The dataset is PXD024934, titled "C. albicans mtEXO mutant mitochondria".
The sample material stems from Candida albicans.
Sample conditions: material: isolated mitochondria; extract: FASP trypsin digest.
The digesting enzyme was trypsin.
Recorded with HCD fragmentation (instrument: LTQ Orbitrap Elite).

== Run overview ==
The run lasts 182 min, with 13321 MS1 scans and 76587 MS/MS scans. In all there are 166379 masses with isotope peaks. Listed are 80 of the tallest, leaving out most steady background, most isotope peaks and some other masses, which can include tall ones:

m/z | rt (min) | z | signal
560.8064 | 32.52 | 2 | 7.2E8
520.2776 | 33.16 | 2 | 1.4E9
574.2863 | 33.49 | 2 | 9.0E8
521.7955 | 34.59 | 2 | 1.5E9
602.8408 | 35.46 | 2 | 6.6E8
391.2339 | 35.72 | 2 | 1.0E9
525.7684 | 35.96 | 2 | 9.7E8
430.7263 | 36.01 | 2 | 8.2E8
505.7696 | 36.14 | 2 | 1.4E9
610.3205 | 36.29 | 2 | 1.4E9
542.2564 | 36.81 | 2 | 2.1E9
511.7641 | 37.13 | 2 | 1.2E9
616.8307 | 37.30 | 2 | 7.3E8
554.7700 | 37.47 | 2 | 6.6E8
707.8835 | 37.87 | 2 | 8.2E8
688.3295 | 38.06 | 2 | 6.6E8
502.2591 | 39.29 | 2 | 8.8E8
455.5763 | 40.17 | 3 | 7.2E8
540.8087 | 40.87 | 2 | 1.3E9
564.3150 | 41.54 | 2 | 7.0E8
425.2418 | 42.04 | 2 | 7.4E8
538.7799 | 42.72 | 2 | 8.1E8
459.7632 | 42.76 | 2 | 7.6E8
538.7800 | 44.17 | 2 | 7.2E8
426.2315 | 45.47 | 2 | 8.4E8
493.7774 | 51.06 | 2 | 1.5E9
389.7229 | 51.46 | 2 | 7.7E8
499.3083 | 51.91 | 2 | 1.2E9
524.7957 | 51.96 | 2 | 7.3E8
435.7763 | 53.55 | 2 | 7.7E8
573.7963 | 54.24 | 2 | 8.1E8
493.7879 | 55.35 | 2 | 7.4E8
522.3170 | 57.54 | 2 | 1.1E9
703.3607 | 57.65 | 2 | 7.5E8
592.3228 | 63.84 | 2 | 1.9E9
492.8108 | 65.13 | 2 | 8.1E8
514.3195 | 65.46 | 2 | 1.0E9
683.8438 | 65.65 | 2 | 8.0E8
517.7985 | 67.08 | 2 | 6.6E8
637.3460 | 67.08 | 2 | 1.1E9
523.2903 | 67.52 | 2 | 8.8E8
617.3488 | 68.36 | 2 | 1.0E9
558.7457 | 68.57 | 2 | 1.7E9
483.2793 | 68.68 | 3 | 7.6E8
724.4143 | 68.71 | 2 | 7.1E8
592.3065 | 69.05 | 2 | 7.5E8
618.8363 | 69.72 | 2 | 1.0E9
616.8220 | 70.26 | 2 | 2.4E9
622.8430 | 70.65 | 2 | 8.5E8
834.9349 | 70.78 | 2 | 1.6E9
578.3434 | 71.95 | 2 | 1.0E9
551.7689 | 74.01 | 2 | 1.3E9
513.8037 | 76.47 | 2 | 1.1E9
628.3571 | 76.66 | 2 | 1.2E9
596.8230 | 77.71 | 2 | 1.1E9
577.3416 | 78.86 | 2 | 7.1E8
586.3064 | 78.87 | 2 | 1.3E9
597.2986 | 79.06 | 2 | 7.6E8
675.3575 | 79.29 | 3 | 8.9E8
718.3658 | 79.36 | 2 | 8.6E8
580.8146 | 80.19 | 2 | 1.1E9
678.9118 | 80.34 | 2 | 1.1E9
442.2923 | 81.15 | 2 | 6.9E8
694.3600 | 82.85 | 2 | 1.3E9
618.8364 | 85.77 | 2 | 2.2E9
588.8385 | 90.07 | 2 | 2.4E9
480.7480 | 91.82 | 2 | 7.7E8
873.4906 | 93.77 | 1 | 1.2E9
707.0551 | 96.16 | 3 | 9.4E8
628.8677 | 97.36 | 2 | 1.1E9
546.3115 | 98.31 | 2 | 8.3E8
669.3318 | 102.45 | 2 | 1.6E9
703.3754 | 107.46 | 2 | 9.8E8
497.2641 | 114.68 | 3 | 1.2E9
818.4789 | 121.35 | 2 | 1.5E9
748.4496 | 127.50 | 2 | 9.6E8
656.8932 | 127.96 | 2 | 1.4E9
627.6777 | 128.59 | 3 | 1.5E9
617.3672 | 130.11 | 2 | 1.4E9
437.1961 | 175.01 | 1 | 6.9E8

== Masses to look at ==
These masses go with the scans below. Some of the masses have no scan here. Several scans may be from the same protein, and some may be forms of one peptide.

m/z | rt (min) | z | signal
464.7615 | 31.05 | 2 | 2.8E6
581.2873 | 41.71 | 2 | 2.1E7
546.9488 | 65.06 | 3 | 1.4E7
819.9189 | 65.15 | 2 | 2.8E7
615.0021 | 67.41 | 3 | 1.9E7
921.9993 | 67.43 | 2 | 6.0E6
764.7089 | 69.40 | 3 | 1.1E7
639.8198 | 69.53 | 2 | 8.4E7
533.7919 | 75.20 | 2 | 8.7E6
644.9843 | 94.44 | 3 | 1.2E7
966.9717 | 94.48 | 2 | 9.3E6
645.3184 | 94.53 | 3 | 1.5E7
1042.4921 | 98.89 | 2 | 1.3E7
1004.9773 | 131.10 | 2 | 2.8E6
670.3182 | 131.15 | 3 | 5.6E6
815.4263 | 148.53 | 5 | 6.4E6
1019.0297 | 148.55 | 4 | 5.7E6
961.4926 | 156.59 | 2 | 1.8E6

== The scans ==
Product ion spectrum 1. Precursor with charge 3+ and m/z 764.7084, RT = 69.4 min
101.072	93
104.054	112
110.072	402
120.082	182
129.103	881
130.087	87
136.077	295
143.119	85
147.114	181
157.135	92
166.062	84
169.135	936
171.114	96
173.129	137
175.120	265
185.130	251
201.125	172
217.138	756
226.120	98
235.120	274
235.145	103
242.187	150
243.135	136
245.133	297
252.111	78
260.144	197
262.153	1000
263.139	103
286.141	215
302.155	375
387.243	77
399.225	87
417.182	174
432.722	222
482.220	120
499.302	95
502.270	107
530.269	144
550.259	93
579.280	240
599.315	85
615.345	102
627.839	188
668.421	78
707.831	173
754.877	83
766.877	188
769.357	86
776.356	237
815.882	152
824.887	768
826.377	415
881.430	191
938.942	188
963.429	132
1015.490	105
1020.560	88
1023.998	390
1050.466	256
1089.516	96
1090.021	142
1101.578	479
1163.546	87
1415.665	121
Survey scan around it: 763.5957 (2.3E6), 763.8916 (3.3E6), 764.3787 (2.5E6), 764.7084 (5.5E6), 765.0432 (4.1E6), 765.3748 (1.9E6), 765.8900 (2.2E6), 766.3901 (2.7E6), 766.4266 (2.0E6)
Peak annotations: 175.12: y1 | 262.15: y2 | 769.36: y6 | 826.38: y7 | 963.43: y8 | 482.22: y8 2+ | 1050.47: y9 | 1163.55: y10 | 707.83: y13 2+ | 776.36: y14 2+ | 824.89: y15 2+ | 881.43: y16 2+ | 938.94: y17 2+ | 1024.00: y19 2+ | 1089.52: y20 2+ | 245.13: b2 | 302.16: b3 | 530.27: b5 | 1015.49: b19 2+ | 815.88: y15-H2O 2+ | 217.14: a2 | 502.27: a5 | 143.12: int. GL-CO | 171.11: int. GL | 173.13: int. LS-CO | 201.13: int. LS | 235.12: int. PH | 252.11: int. HGG | 286.14: int. GLD | 399.23: int. GLDL | 417.18: int. MGLD | 101.07: imm Q | 104.05: imm M | 110.07: imm H | 136.08: imm Y | 1090.02: y20 2+ isotope
Peptide: LMGLDLPHGGHLSHGYQTDSR at M+1, 99%
Protein: Serine hydroxymethyltransferase, cytosolic (SHM2, O13426)

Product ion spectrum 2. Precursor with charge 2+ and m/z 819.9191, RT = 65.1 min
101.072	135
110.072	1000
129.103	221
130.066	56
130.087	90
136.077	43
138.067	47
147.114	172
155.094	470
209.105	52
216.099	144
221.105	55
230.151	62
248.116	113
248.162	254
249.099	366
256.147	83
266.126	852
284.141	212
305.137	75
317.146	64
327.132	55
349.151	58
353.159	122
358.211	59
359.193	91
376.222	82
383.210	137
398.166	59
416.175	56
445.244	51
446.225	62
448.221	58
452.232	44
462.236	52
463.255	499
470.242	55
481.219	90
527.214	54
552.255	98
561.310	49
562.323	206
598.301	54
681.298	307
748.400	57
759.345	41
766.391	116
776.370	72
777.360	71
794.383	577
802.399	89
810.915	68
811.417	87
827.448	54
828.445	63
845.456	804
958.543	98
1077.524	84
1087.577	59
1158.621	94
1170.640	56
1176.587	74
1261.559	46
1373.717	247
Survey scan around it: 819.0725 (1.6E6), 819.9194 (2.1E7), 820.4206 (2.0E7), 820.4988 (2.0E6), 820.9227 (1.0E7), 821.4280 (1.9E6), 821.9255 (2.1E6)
Peak annotations: 147.11: y1 | 248.16: y2 | 376.22: y3 | 463.26: y4 | 562.32: y5 | 748.40: y6 | 845.46: y7 | 958.54: y8 | 1087.58: y9 | 1158.62: y10 | 1373.72: y12 | 266.13: b2 | 353.16: b3 | 481.22: b4 | 552.26: b5 | 681.30: b6 | 794.38: b7 | 446.23: b8 2+ | 1077.52: b9 | 1176.59: b10 | 129.10: y1-H2O | 130.09: y1-NH3 | 230.15: y2-H2O | 358.21: y3-H2O | 359.19: y3-NH3 | 445.24: y4-H2O | 827.45: y7-H2O | 248.12: b2-H2O | 249.10: b2-NH3 | 776.37: b7-H2O | 777.36: b7-NH3 | 766.39: a7 | 810.92: precursor-H2O 2+ | 216.10: int. QS | 256.15: int. PW-CO | 284.14: int. PW | 317.15: int. SQT | 383.21: int. PWV | 470.24: int. PWVS | 598.30: int. PWVSQ | 101.07: imm Q | 110.07: imm H | 811.42: precursor-H2O 2+ isotope
Peptide: HQSQAEIPWVSQTK, 99%
Protein: ferric-chelate reductase (NADPH) (CAALFM_C700430WA, A0A1D8PQM2)

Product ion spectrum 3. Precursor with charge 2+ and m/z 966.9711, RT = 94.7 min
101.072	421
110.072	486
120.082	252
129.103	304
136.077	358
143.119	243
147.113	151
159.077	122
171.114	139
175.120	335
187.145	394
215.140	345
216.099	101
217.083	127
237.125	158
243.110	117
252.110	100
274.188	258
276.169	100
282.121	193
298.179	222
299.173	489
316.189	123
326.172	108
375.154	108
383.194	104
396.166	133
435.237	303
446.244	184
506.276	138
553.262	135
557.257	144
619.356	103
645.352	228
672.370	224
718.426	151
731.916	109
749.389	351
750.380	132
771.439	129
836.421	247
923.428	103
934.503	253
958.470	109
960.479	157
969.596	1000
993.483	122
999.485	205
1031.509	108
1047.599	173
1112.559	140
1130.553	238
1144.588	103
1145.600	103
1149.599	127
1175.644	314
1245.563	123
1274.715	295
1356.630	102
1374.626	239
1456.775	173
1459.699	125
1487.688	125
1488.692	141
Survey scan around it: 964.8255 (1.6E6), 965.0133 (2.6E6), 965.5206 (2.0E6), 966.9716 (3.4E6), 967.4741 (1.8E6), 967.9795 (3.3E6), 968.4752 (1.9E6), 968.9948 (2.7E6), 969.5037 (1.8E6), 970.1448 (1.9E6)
Peak annotations: 175.12: y1 | 435.24: y3 | 506.28: y4 | 619.36: y5 | 718.43: y6 | 993.48: y8 | 1130.55: y9 | 1245.56: y10 | 1374.63: y11 | 1487.69: y12 | 171.11: b2 | 299.17: b3 | 446.24: b4 | 557.26: y9-NH3 2+ | 1356.63: y11-H2O | 923.43: b8-NH3 | 143.12: a2 | 958.47: precursor-NH3 2+ | 101.07: imm Q | 110.07: imm H | 120.08: imm F | 136.08: imm Y | 1488.69: y12 isotope
Peptide: AVQFIEDHC(cam)DVLAPYR, 99%
Protein: ATP-dependent 6-phosphofructokinase subunit beta (PFK2, O94200)

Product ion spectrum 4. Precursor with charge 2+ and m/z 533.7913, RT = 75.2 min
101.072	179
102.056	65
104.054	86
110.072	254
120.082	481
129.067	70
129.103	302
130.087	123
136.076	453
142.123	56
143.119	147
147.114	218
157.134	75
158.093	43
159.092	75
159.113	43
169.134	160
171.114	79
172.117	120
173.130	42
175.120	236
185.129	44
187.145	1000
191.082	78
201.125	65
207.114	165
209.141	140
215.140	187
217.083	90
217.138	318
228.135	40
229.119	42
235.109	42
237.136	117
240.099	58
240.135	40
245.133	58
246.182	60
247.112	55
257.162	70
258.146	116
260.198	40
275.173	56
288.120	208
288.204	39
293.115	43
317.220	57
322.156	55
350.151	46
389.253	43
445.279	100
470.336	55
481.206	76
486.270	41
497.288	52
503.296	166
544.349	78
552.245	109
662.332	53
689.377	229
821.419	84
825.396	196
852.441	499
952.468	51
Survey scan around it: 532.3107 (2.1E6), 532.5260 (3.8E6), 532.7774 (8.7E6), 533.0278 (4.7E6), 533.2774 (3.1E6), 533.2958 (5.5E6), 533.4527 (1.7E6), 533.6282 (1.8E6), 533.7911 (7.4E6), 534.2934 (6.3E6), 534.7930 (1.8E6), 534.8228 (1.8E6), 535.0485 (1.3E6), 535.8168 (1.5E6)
Peak annotations: 175.12: y1 | 288.20: y2 | 389.25: y3 | 503.30: y4 | 689.38: y5 | 852.44: y6 | 215.14: b2 | 158.09: y1-NH3 | 486.27: y4-NH3 | 187.15: a2 | 136.08: imm Y | 159.09: imm W
Peptide: TIYWNTIR, 99%
Protein: ATP-dependent 6-phosphofructokinase subunit beta (PFK2, O94200)

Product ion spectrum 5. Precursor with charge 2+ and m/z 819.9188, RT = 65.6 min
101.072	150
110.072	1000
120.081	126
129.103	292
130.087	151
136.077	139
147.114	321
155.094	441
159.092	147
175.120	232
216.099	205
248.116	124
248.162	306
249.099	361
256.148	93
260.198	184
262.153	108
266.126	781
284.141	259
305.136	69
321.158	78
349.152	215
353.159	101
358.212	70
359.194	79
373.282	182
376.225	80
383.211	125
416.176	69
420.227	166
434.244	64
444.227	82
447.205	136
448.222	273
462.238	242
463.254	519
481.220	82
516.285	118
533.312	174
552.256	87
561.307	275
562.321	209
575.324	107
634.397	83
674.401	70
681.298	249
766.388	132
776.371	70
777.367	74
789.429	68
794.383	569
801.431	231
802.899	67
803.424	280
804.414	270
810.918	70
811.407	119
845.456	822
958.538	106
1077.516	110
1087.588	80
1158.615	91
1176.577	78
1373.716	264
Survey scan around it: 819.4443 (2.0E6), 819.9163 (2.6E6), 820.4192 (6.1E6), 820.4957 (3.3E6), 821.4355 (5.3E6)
Same precursor as scan 2. The peaks in common include that scan's y3, y4, y5, y7, y8, y9, y10 and y12.
Peak annotations: 147.11: y1 | 248.16: y2 | 376.23: y3 | 463.25: y4 | 562.32: y5 | 845.46: y7 | 958.54: y8 | 1087.59: y9 | 1158.62: y10 | 1373.72: y12 | 266.13: b2 | 353.16: b3 | 481.22: b4 | 552.26: b5 | 681.30: b6 | 794.38: b7 | 1077.52: b9 | 1176.58: b10 | 129.10: y1-H2O | 130.09: y1-NH3 | 358.21: y3-H2O | 359.19: y3-NH3 | 248.12: b2-H2O | 249.10: b2-NH3 | 776.37: b7-H2O | 766.39: a7 | 810.92: precursor-H2O 2+ | 811.41: precursor-NH3 2+ | 216.10: int. QS | 256.15: int. PW-CO | 284.14: int. PW | 383.21: int. PWV | 101.07: imm Q | 110.07: imm H | 159.09: imm W
Peptide: HQSQAEIPWVSQTK, 99%
Protein: ferric-chelate reductase (NADPH) (CAALFM_C700430WA, A0A1D8PQM2)

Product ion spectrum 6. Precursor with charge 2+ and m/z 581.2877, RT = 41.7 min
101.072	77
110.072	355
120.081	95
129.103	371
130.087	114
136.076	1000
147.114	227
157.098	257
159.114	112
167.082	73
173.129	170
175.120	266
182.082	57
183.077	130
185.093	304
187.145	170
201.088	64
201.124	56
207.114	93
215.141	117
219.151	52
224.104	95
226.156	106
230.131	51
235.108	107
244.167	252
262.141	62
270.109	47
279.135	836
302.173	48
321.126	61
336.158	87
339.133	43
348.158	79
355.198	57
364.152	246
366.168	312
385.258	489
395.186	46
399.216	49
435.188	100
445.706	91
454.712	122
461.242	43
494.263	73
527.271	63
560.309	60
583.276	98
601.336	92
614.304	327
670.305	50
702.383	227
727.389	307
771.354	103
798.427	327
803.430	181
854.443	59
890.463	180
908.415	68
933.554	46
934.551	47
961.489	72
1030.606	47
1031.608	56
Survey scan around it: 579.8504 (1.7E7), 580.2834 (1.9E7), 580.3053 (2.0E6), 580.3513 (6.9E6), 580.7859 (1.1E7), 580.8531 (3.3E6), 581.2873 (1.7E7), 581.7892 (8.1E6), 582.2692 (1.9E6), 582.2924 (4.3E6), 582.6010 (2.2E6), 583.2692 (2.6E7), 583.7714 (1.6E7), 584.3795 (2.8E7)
Peak annotations: 175.12: y1 | 399.22: y3 | 527.27: y4 | 614.30: y5 | 727.39: y6 | 798.43: y7 | 961.49: y8 | 201.09: b2 | 364.15: b3 | 435.19: b4 | 183.08: b2-H2O | 336.16: a3 | 101.07: imm Q | 110.07: imm H | 136.08: imm Y
Peptide: (ac)-SAYALSQSHR, 99%
Protein: Serine hydroxymethyltransferase, cytosolic (SHM2, O13426)
Probably mixed in: DGPSTTTDPLR/2 at m/z 580.28, with 270.11: b3 | 385.26: y3 | 601.34: y5 | 702.38: y6 | 803.43: y7 | 890.46: y8

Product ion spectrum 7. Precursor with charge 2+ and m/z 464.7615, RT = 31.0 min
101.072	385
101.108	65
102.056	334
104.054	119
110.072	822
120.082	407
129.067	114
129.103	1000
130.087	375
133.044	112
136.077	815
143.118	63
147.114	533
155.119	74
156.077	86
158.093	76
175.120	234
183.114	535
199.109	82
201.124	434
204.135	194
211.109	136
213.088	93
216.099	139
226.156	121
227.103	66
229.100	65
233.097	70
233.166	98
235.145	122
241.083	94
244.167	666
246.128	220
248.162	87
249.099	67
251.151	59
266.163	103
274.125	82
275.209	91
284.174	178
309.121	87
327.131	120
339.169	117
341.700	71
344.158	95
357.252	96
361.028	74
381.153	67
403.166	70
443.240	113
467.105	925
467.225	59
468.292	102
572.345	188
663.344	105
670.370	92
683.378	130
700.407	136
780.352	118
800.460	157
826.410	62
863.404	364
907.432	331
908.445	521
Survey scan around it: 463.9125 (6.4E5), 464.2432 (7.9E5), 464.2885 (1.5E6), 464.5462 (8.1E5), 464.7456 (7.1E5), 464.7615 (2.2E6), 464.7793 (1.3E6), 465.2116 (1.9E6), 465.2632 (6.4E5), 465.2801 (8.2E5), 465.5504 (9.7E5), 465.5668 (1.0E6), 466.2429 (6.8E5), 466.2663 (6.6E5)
Peak annotations: 147.11: y1 | 244.17: y2 | 357.25: y3 | 572.35: y5 | 700.41: y6 | 129.10: y1-H2O | 130.09: y1-NH3 | 226.16: y2-H2O | 468.29: y4-NH3 | 683.38: y6-NH3 | 341.70: y6-H2O 2+ | 211.11: b2-H2O | 339.17: b3-H2O | 102.06: a1 | 201.12: a2 | 344.16: int. QSQ | 101.07: imm Q | 101.11: imm K
Peptide: EVQSQLPK, 99%
Protein: Serine hydroxymethyltransferase, cytosolic (SHM2, O13426)

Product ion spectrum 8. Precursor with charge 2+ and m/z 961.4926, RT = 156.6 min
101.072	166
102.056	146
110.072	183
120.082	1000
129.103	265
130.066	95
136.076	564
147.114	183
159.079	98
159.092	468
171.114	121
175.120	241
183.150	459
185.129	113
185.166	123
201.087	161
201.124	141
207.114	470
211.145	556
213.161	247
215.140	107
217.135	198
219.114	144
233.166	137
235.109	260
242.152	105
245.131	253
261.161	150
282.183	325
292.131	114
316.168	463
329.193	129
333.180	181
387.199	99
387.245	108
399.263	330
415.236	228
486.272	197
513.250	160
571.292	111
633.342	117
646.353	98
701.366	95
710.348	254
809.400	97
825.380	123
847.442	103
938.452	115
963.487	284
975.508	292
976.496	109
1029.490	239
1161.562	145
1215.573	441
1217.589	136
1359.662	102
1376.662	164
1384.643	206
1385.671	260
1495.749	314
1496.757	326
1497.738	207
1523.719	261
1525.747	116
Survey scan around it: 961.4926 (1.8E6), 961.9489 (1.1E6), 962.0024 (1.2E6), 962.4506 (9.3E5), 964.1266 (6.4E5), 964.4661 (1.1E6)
Peak annotations: 399.26: y4 | 171.11: b2 | 571.29: b5 | 847.44: b7 | 975.51: b8 | 1161.56: b9 | 1376.66: b12 | 1523.72: b13 | 1215.57: b10-NH3 | 1359.66: b12-NH3 | 1495.75: a13 | 282.18: int. PLA | 292.13: int. GSF | 101.07: imm Q | 102.06: imm E | 120.08: imm F | 136.08: imm Y | 159.09: imm W | 1496.76: a13 isotope
Peptide: AVRDEIYQWAGSFPLAV, 50%
Protein: Serine hydroxymethyltransferase, cytosolic (SHM2, O13426), if the peptide is right

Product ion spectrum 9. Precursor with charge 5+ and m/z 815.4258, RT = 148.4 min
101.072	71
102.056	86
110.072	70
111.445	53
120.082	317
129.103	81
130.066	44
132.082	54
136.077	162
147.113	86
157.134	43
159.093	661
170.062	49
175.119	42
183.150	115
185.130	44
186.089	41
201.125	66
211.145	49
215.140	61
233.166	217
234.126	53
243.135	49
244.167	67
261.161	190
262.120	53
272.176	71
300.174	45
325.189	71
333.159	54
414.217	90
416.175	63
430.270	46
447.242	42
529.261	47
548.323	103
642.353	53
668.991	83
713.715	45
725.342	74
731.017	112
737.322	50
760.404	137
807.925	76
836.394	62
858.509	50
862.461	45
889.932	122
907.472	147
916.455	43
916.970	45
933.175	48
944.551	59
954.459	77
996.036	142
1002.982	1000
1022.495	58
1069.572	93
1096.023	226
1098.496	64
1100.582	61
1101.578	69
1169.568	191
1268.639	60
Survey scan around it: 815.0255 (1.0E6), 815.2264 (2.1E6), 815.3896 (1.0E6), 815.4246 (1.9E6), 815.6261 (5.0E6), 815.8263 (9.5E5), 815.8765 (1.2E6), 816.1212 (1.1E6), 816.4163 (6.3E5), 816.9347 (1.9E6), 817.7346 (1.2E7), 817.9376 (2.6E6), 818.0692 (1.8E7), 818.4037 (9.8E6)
Peak annotations: 147.11: y1 | 996.04: y20 2+ | 1069.57: y21 2+ | 862.46: y25 3+ | 416.18: b4 | 529.26: b5 | 642.35: b6 | 129.10: y1-H2O | 101.07: imm Q | 102.06: imm E | 110.07: imm H | 120.08: imm F | 136.08: imm Y
Peptide: TGQEILYDLENPINFSVFPGHQGGPHNHTIAALATALK at M+2, 55%
Protein: Serine hydroxymethyltransferase, cytosolic (SHM2, O13426), if the peptide is right

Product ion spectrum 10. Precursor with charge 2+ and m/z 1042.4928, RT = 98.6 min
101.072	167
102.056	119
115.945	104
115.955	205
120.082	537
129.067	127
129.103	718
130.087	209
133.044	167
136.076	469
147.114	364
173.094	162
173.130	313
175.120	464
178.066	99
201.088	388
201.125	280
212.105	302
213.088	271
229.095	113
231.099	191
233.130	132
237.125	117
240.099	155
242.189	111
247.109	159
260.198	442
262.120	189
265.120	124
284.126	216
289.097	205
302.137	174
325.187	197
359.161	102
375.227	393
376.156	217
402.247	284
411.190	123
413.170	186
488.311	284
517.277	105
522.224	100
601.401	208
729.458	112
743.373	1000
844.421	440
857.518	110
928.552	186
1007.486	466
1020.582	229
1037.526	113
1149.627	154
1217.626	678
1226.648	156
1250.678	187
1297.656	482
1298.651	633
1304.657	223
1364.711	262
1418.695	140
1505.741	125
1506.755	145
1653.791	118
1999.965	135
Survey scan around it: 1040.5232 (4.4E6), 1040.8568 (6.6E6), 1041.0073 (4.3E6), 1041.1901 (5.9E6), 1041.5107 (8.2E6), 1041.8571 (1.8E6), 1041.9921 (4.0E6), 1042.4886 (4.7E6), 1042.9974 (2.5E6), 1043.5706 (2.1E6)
Peak annotations: none made
Peptide: no confident match

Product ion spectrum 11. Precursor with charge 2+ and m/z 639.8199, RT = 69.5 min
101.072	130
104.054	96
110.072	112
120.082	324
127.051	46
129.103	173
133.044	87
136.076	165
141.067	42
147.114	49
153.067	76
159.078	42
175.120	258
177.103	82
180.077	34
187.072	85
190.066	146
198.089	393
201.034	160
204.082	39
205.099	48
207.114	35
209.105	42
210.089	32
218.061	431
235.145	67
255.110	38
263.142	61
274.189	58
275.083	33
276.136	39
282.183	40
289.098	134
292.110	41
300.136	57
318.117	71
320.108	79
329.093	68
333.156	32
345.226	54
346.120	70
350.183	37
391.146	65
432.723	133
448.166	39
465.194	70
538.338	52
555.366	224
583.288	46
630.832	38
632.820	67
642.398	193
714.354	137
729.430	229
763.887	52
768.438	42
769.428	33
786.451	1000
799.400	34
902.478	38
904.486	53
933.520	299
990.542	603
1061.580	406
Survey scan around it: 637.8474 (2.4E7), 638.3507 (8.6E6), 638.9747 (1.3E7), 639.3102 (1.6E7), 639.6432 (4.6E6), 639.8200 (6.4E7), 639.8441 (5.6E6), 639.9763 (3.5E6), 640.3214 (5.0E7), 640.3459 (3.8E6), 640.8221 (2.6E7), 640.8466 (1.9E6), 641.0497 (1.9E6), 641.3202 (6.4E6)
Peak annotations: 175.12: y1 | 274.19: y2 | 345.23: y3 | 555.37: y5 | 642.40: y6 | 729.43: y7 | 786.45: y8 | 933.52: y9 | 990.54: y10 | 1061.58: y11 | 218.06: b2 | 289.10: b3 | 346.12: b4 | 538.34: y5-NH3 | 768.44: y8-H2O | 769.43: y8-NH3 | 190.07: a2 | 177.10: int. GF-CO | 205.10: int. GF | 276.14: int. AGF | 282.18: int. PLA | 333.16: int. AGFG | 120.08: imm F | 133.04: imm C(cam)
Peptide: GC(cam)AGFGSSPLAVR, 99%
Protein: ferric-chelate reductase (NADPH) (CAALFM_C700430WA, A0A1D8PQM2)

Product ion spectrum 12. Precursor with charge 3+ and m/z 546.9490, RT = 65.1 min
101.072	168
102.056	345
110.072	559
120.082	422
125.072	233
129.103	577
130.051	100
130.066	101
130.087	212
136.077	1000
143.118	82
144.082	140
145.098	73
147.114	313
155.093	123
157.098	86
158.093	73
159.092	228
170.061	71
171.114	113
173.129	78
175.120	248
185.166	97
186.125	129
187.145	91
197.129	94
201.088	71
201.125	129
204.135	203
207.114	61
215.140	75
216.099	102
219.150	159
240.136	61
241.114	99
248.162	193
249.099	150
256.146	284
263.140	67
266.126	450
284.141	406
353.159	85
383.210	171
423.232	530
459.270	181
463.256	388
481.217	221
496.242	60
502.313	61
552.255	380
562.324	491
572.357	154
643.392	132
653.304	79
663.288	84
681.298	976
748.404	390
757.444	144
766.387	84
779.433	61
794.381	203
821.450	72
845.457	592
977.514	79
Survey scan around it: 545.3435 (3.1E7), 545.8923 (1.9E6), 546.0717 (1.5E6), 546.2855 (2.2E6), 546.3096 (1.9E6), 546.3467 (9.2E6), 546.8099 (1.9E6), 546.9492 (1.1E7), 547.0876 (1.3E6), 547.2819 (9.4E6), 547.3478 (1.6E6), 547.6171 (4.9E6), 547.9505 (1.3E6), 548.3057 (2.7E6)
Same neutral mass as scan 2, in a different charge state and at about the same time. Recurring here: scan 2's b6, b7, y1, y2, y4, y5, y6 and y7.
Peak annotations: 147.11: y1 | 248.16: y2 | 463.26: y4 | 562.32: y5 | 748.40: y6 | 845.46: y7 | 423.23: y7 2+ | 266.13: b2 | 353.16: b3 | 481.22: b4 | 241.11: b4 2+ | 552.26: b5 | 681.30: b6 | 794.38: b7 | 129.10: y1-H2O | 130.09: y1-NH3 | 249.10: b2-NH3 | 663.29: b6-H2O | 653.30: a6 | 766.39: a7 | 201.09: int. AE | 216.10: int. QS | 256.15: int. PW-CO | 284.14: int. PW | 383.21: int. PWV | 101.07: imm Q | 102.06: imm E | 110.07: imm H | 159.09: imm W
Peptide: HQSQAEIPWVSQTK, 99%
Protein: ferric-chelate reductase (NADPH) (CAALFM_C700430WA, A0A1D8PQM2)

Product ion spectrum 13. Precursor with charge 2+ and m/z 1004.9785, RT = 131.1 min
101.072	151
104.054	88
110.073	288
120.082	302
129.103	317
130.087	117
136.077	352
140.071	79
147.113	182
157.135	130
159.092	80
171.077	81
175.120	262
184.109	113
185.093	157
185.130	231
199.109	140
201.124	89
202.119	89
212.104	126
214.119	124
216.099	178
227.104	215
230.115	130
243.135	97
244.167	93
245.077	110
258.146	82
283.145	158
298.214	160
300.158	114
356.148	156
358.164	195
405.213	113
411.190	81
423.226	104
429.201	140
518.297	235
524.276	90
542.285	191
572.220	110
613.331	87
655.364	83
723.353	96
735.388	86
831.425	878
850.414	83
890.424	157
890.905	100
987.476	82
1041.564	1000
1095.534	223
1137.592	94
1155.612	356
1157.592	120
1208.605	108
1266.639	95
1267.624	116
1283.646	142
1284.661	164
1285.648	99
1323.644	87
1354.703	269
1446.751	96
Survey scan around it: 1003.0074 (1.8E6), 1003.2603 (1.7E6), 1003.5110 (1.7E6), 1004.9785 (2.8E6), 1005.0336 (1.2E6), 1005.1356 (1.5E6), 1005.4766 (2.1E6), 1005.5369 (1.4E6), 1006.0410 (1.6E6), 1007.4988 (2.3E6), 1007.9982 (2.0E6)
Peak annotations: 147.11: y1 | 423.23: y3 | 723.35: y5 | 1095.53: y9 | 1208.61: y10 | 1323.64: y11 | 890.42: y15 2+ | 230.12: b2 | 129.10: y1-H2O | 130.09: y1-NH3 | 258.15: y2-H2O | 405.21: y3-H2O | 212.10: b2-H2O | 101.07: a1 | 202.12: a2 | 356.15: int. PEE | 572.22: int. PEETD | 104.05: imm M | 110.07: imm H | 120.08: imm F | 136.08: imm Y
Peptide: QTPEETDIGMIAHYFEK, 90%
Protein: ATP-dependent 6-phosphofructokinase subunit beta (PFK2, O94200)
Probably mixed in: ALLEDLAQNPIPTDLTER/2 at m/z 1005.04, with 175.12: y1 | 185.13: b2 | 298.21: b3 | 518.30: y4 | 542.29: b5 | 655.36: b6 | 831.43: y7 | 1041.56: y9 | 1155.61: y10 | 1354.70: y12

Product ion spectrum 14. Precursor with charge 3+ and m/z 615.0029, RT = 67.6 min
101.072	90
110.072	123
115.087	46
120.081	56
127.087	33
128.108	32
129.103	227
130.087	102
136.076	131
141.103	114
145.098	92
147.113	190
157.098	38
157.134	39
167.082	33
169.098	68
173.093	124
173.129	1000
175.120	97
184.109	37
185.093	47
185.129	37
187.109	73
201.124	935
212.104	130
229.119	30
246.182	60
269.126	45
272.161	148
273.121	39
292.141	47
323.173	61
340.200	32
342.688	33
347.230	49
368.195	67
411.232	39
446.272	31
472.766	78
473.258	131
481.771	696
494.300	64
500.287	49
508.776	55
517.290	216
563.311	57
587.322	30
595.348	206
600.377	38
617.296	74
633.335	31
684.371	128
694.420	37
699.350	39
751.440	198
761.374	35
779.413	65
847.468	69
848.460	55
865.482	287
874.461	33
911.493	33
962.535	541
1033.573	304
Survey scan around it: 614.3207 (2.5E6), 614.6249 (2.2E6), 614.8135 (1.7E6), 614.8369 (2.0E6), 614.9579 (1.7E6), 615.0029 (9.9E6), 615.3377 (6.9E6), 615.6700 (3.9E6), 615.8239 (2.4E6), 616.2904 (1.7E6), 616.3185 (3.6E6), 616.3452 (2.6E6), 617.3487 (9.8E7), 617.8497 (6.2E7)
Peak annotations: 175.12: y1 | 500.29: y4 | 587.32: y5 | 684.37: y6 | 342.69: y6 2+ | 911.49: y9 | 779.41: y15 2+ | 173.09: b2 | 273.12: y2-NH3 | 145.10: a2 | 101.07: imm Q | 110.07: imm H
Peptide: TAIPGHVQQGGLPSPIDR, 90%
Protein: ATP-dependent 6-phosphofructokinase subunit beta (PFK2, O94200)

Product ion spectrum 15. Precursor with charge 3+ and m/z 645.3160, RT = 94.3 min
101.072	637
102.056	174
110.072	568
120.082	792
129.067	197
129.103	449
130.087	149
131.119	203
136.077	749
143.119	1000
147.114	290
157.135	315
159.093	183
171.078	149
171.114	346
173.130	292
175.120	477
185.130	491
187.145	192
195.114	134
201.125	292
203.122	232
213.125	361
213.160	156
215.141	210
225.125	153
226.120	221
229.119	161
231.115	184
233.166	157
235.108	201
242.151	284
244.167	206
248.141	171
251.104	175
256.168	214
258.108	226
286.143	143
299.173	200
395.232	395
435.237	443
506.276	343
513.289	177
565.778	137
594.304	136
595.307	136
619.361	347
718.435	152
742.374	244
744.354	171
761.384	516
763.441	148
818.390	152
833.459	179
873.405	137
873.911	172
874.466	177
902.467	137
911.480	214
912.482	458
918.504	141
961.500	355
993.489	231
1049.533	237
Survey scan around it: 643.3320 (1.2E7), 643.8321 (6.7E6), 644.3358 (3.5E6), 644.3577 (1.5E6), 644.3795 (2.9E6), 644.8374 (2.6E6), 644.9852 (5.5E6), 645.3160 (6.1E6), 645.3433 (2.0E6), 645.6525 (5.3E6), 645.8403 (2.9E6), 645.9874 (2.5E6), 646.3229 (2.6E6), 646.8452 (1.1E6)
Peak annotations: 175.12: y1 | 435.24: y3 | 506.28: y4 | 619.36: y5 | 718.44: y6 | 833.46: y7 | 993.49: y8 | 565.78: y9 2+ | 744.35: y12 2+ | 171.11: b2 | 299.17: b3 | 873.41: y14-NH3 2+ | 143.12: a2 | 101.07: imm Q | 102.06: imm E | 110.07: imm H | 120.08: imm F | 136.08: imm Y | 873.91: y14-NH3 2+ isotope
Peptide: AVQFIEDHC(cam)DVLAPYR at M+1, 99%
Protein: ATP-dependent 6-phosphofructokinase subunit beta (PFK2, O94200)

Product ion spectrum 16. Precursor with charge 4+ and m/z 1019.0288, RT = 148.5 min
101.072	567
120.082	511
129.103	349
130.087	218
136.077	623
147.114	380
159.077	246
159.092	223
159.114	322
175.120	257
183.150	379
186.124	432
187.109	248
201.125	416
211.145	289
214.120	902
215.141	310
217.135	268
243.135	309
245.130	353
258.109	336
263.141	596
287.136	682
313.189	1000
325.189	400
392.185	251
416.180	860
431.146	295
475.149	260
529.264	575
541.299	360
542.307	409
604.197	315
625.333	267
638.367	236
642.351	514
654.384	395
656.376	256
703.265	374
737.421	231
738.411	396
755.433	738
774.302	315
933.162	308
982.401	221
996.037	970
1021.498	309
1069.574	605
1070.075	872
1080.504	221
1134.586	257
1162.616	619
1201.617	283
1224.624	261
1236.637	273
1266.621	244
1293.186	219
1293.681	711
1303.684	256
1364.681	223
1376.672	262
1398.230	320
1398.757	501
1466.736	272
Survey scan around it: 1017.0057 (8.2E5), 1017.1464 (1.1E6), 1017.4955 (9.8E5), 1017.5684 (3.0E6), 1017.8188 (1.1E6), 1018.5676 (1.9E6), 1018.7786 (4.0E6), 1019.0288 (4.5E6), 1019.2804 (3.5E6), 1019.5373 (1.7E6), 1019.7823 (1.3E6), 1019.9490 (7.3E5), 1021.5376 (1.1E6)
Peak annotations: 147.11: y1 | 996.04: y20 2+ | 1069.57: y21 2+ | 1162.62: y23 2+ | 1293.19: y25 2+ | 159.08: b2 | 287.14: b3 | 416.18: b4 | 529.26: b5 | 642.35: b6 | 129.10: y1-H2O | 130.09: y1-NH3 | 325.19: int. NPI | 392.19: int. LYD | 101.07: imm Q | 120.08: imm F | 136.08: imm Y | 1070.08: y21 2+ isotope | 1293.68: y25 2+ isotope
Peptide: TGQEILYDLENPINFSVFPGHQGGPHNHTIAALATALK at M+2, 70%; TGQEILYDLEN(deam)PINFSVFPGHQGGPHNHTIAALATALK at M+1, 10%; TGQEILYDLENPIN(deam)FSVFPGHQGGPHNHTIAALATALK at M+1, 10%
The 1 Da shift has two readings: isotope or deamidation.
Protein: Serine hydroxymethyltransferase, cytosolic (SHM2, O13426)

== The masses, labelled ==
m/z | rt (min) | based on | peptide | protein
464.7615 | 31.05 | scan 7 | EVQSQLPK | SHM2
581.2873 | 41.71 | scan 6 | (ac)-SAYALSQSHR | SHM2
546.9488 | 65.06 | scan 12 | HQSQAEIPWVSQTK | ferric-chelate reductase (NADPH) (A0A1D8PQM2)
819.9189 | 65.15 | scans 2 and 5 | HQSQAEIPWVSQTK | ferric-chelate reductase (NADPH) (A0A1D8PQM2)
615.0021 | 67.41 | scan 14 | TAIPGHVQQGGLPSPIDR | PFK2
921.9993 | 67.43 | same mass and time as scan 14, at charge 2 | TAIPGHVQQGGLPSPIDR | PFK2
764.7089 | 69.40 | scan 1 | LMGLDLPHGGHLSHGYQTDSR at M+1 | SHM2
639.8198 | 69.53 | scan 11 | GC(cam)AGFGSSPLAVR | ferric-chelate reductase (NADPH) (A0A1D8PQM2)
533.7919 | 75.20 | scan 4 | TIYWNTIR | PFK2
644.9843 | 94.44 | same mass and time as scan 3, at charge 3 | AVQFIEDHC(cam)DVLAPYR | PFK2
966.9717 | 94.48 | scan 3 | AVQFIEDHC(cam)DVLAPYR | PFK2
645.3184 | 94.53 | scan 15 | AVQFIEDHC(cam)DVLAPYR at M+1 | PFK2
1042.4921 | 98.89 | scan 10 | unassigned | -
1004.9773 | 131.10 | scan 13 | QTPEETDIGMIAHYFEK | PFK2
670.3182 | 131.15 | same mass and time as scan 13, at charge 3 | QTPEETDIGMIAHYFEK | PFK2
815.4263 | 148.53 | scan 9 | TGQEILYDLENPINFSVFPGHQGGPHNHTIAALATALK at M+2 (uncertain) | SHM2, if the peptide is right
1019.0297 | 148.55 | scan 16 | TGQEILYDLENPINFSVFPGHQGGPHNHTIAALATALK at M+2 (uncertain) | SHM2
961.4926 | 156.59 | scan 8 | AVRDEIYQWAGSFPLAV (only a guess) | SHM2, if the peptide is right

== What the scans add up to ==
- Scans 1, 6, 7 and 16: 4 peptides of Serine hydroxymethyltransferase, cytosolic (SHM2, O13426). These scans cover residues 2-11, 130-150, 272-309 and 426-433 of its 470 residues. Scans 8 and 9 may belong here too.
- Scans 2, 5, 11 and 12: 2 peptides of ferric-chelate reductase (NADPH) (CAALFM_C700430WA, A0A1D8PQM2). These scans cover residues 27-40 and 137-149 of its 586 residues.
- Scans 3, 4, 13, 14 and 15: 4 peptides of ATP-dependent 6-phosphofructokinase subunit beta (PFK2, O94200). These scans cover residues 645-661, 834-851, 861-876 and 924-931 of its 946 residues.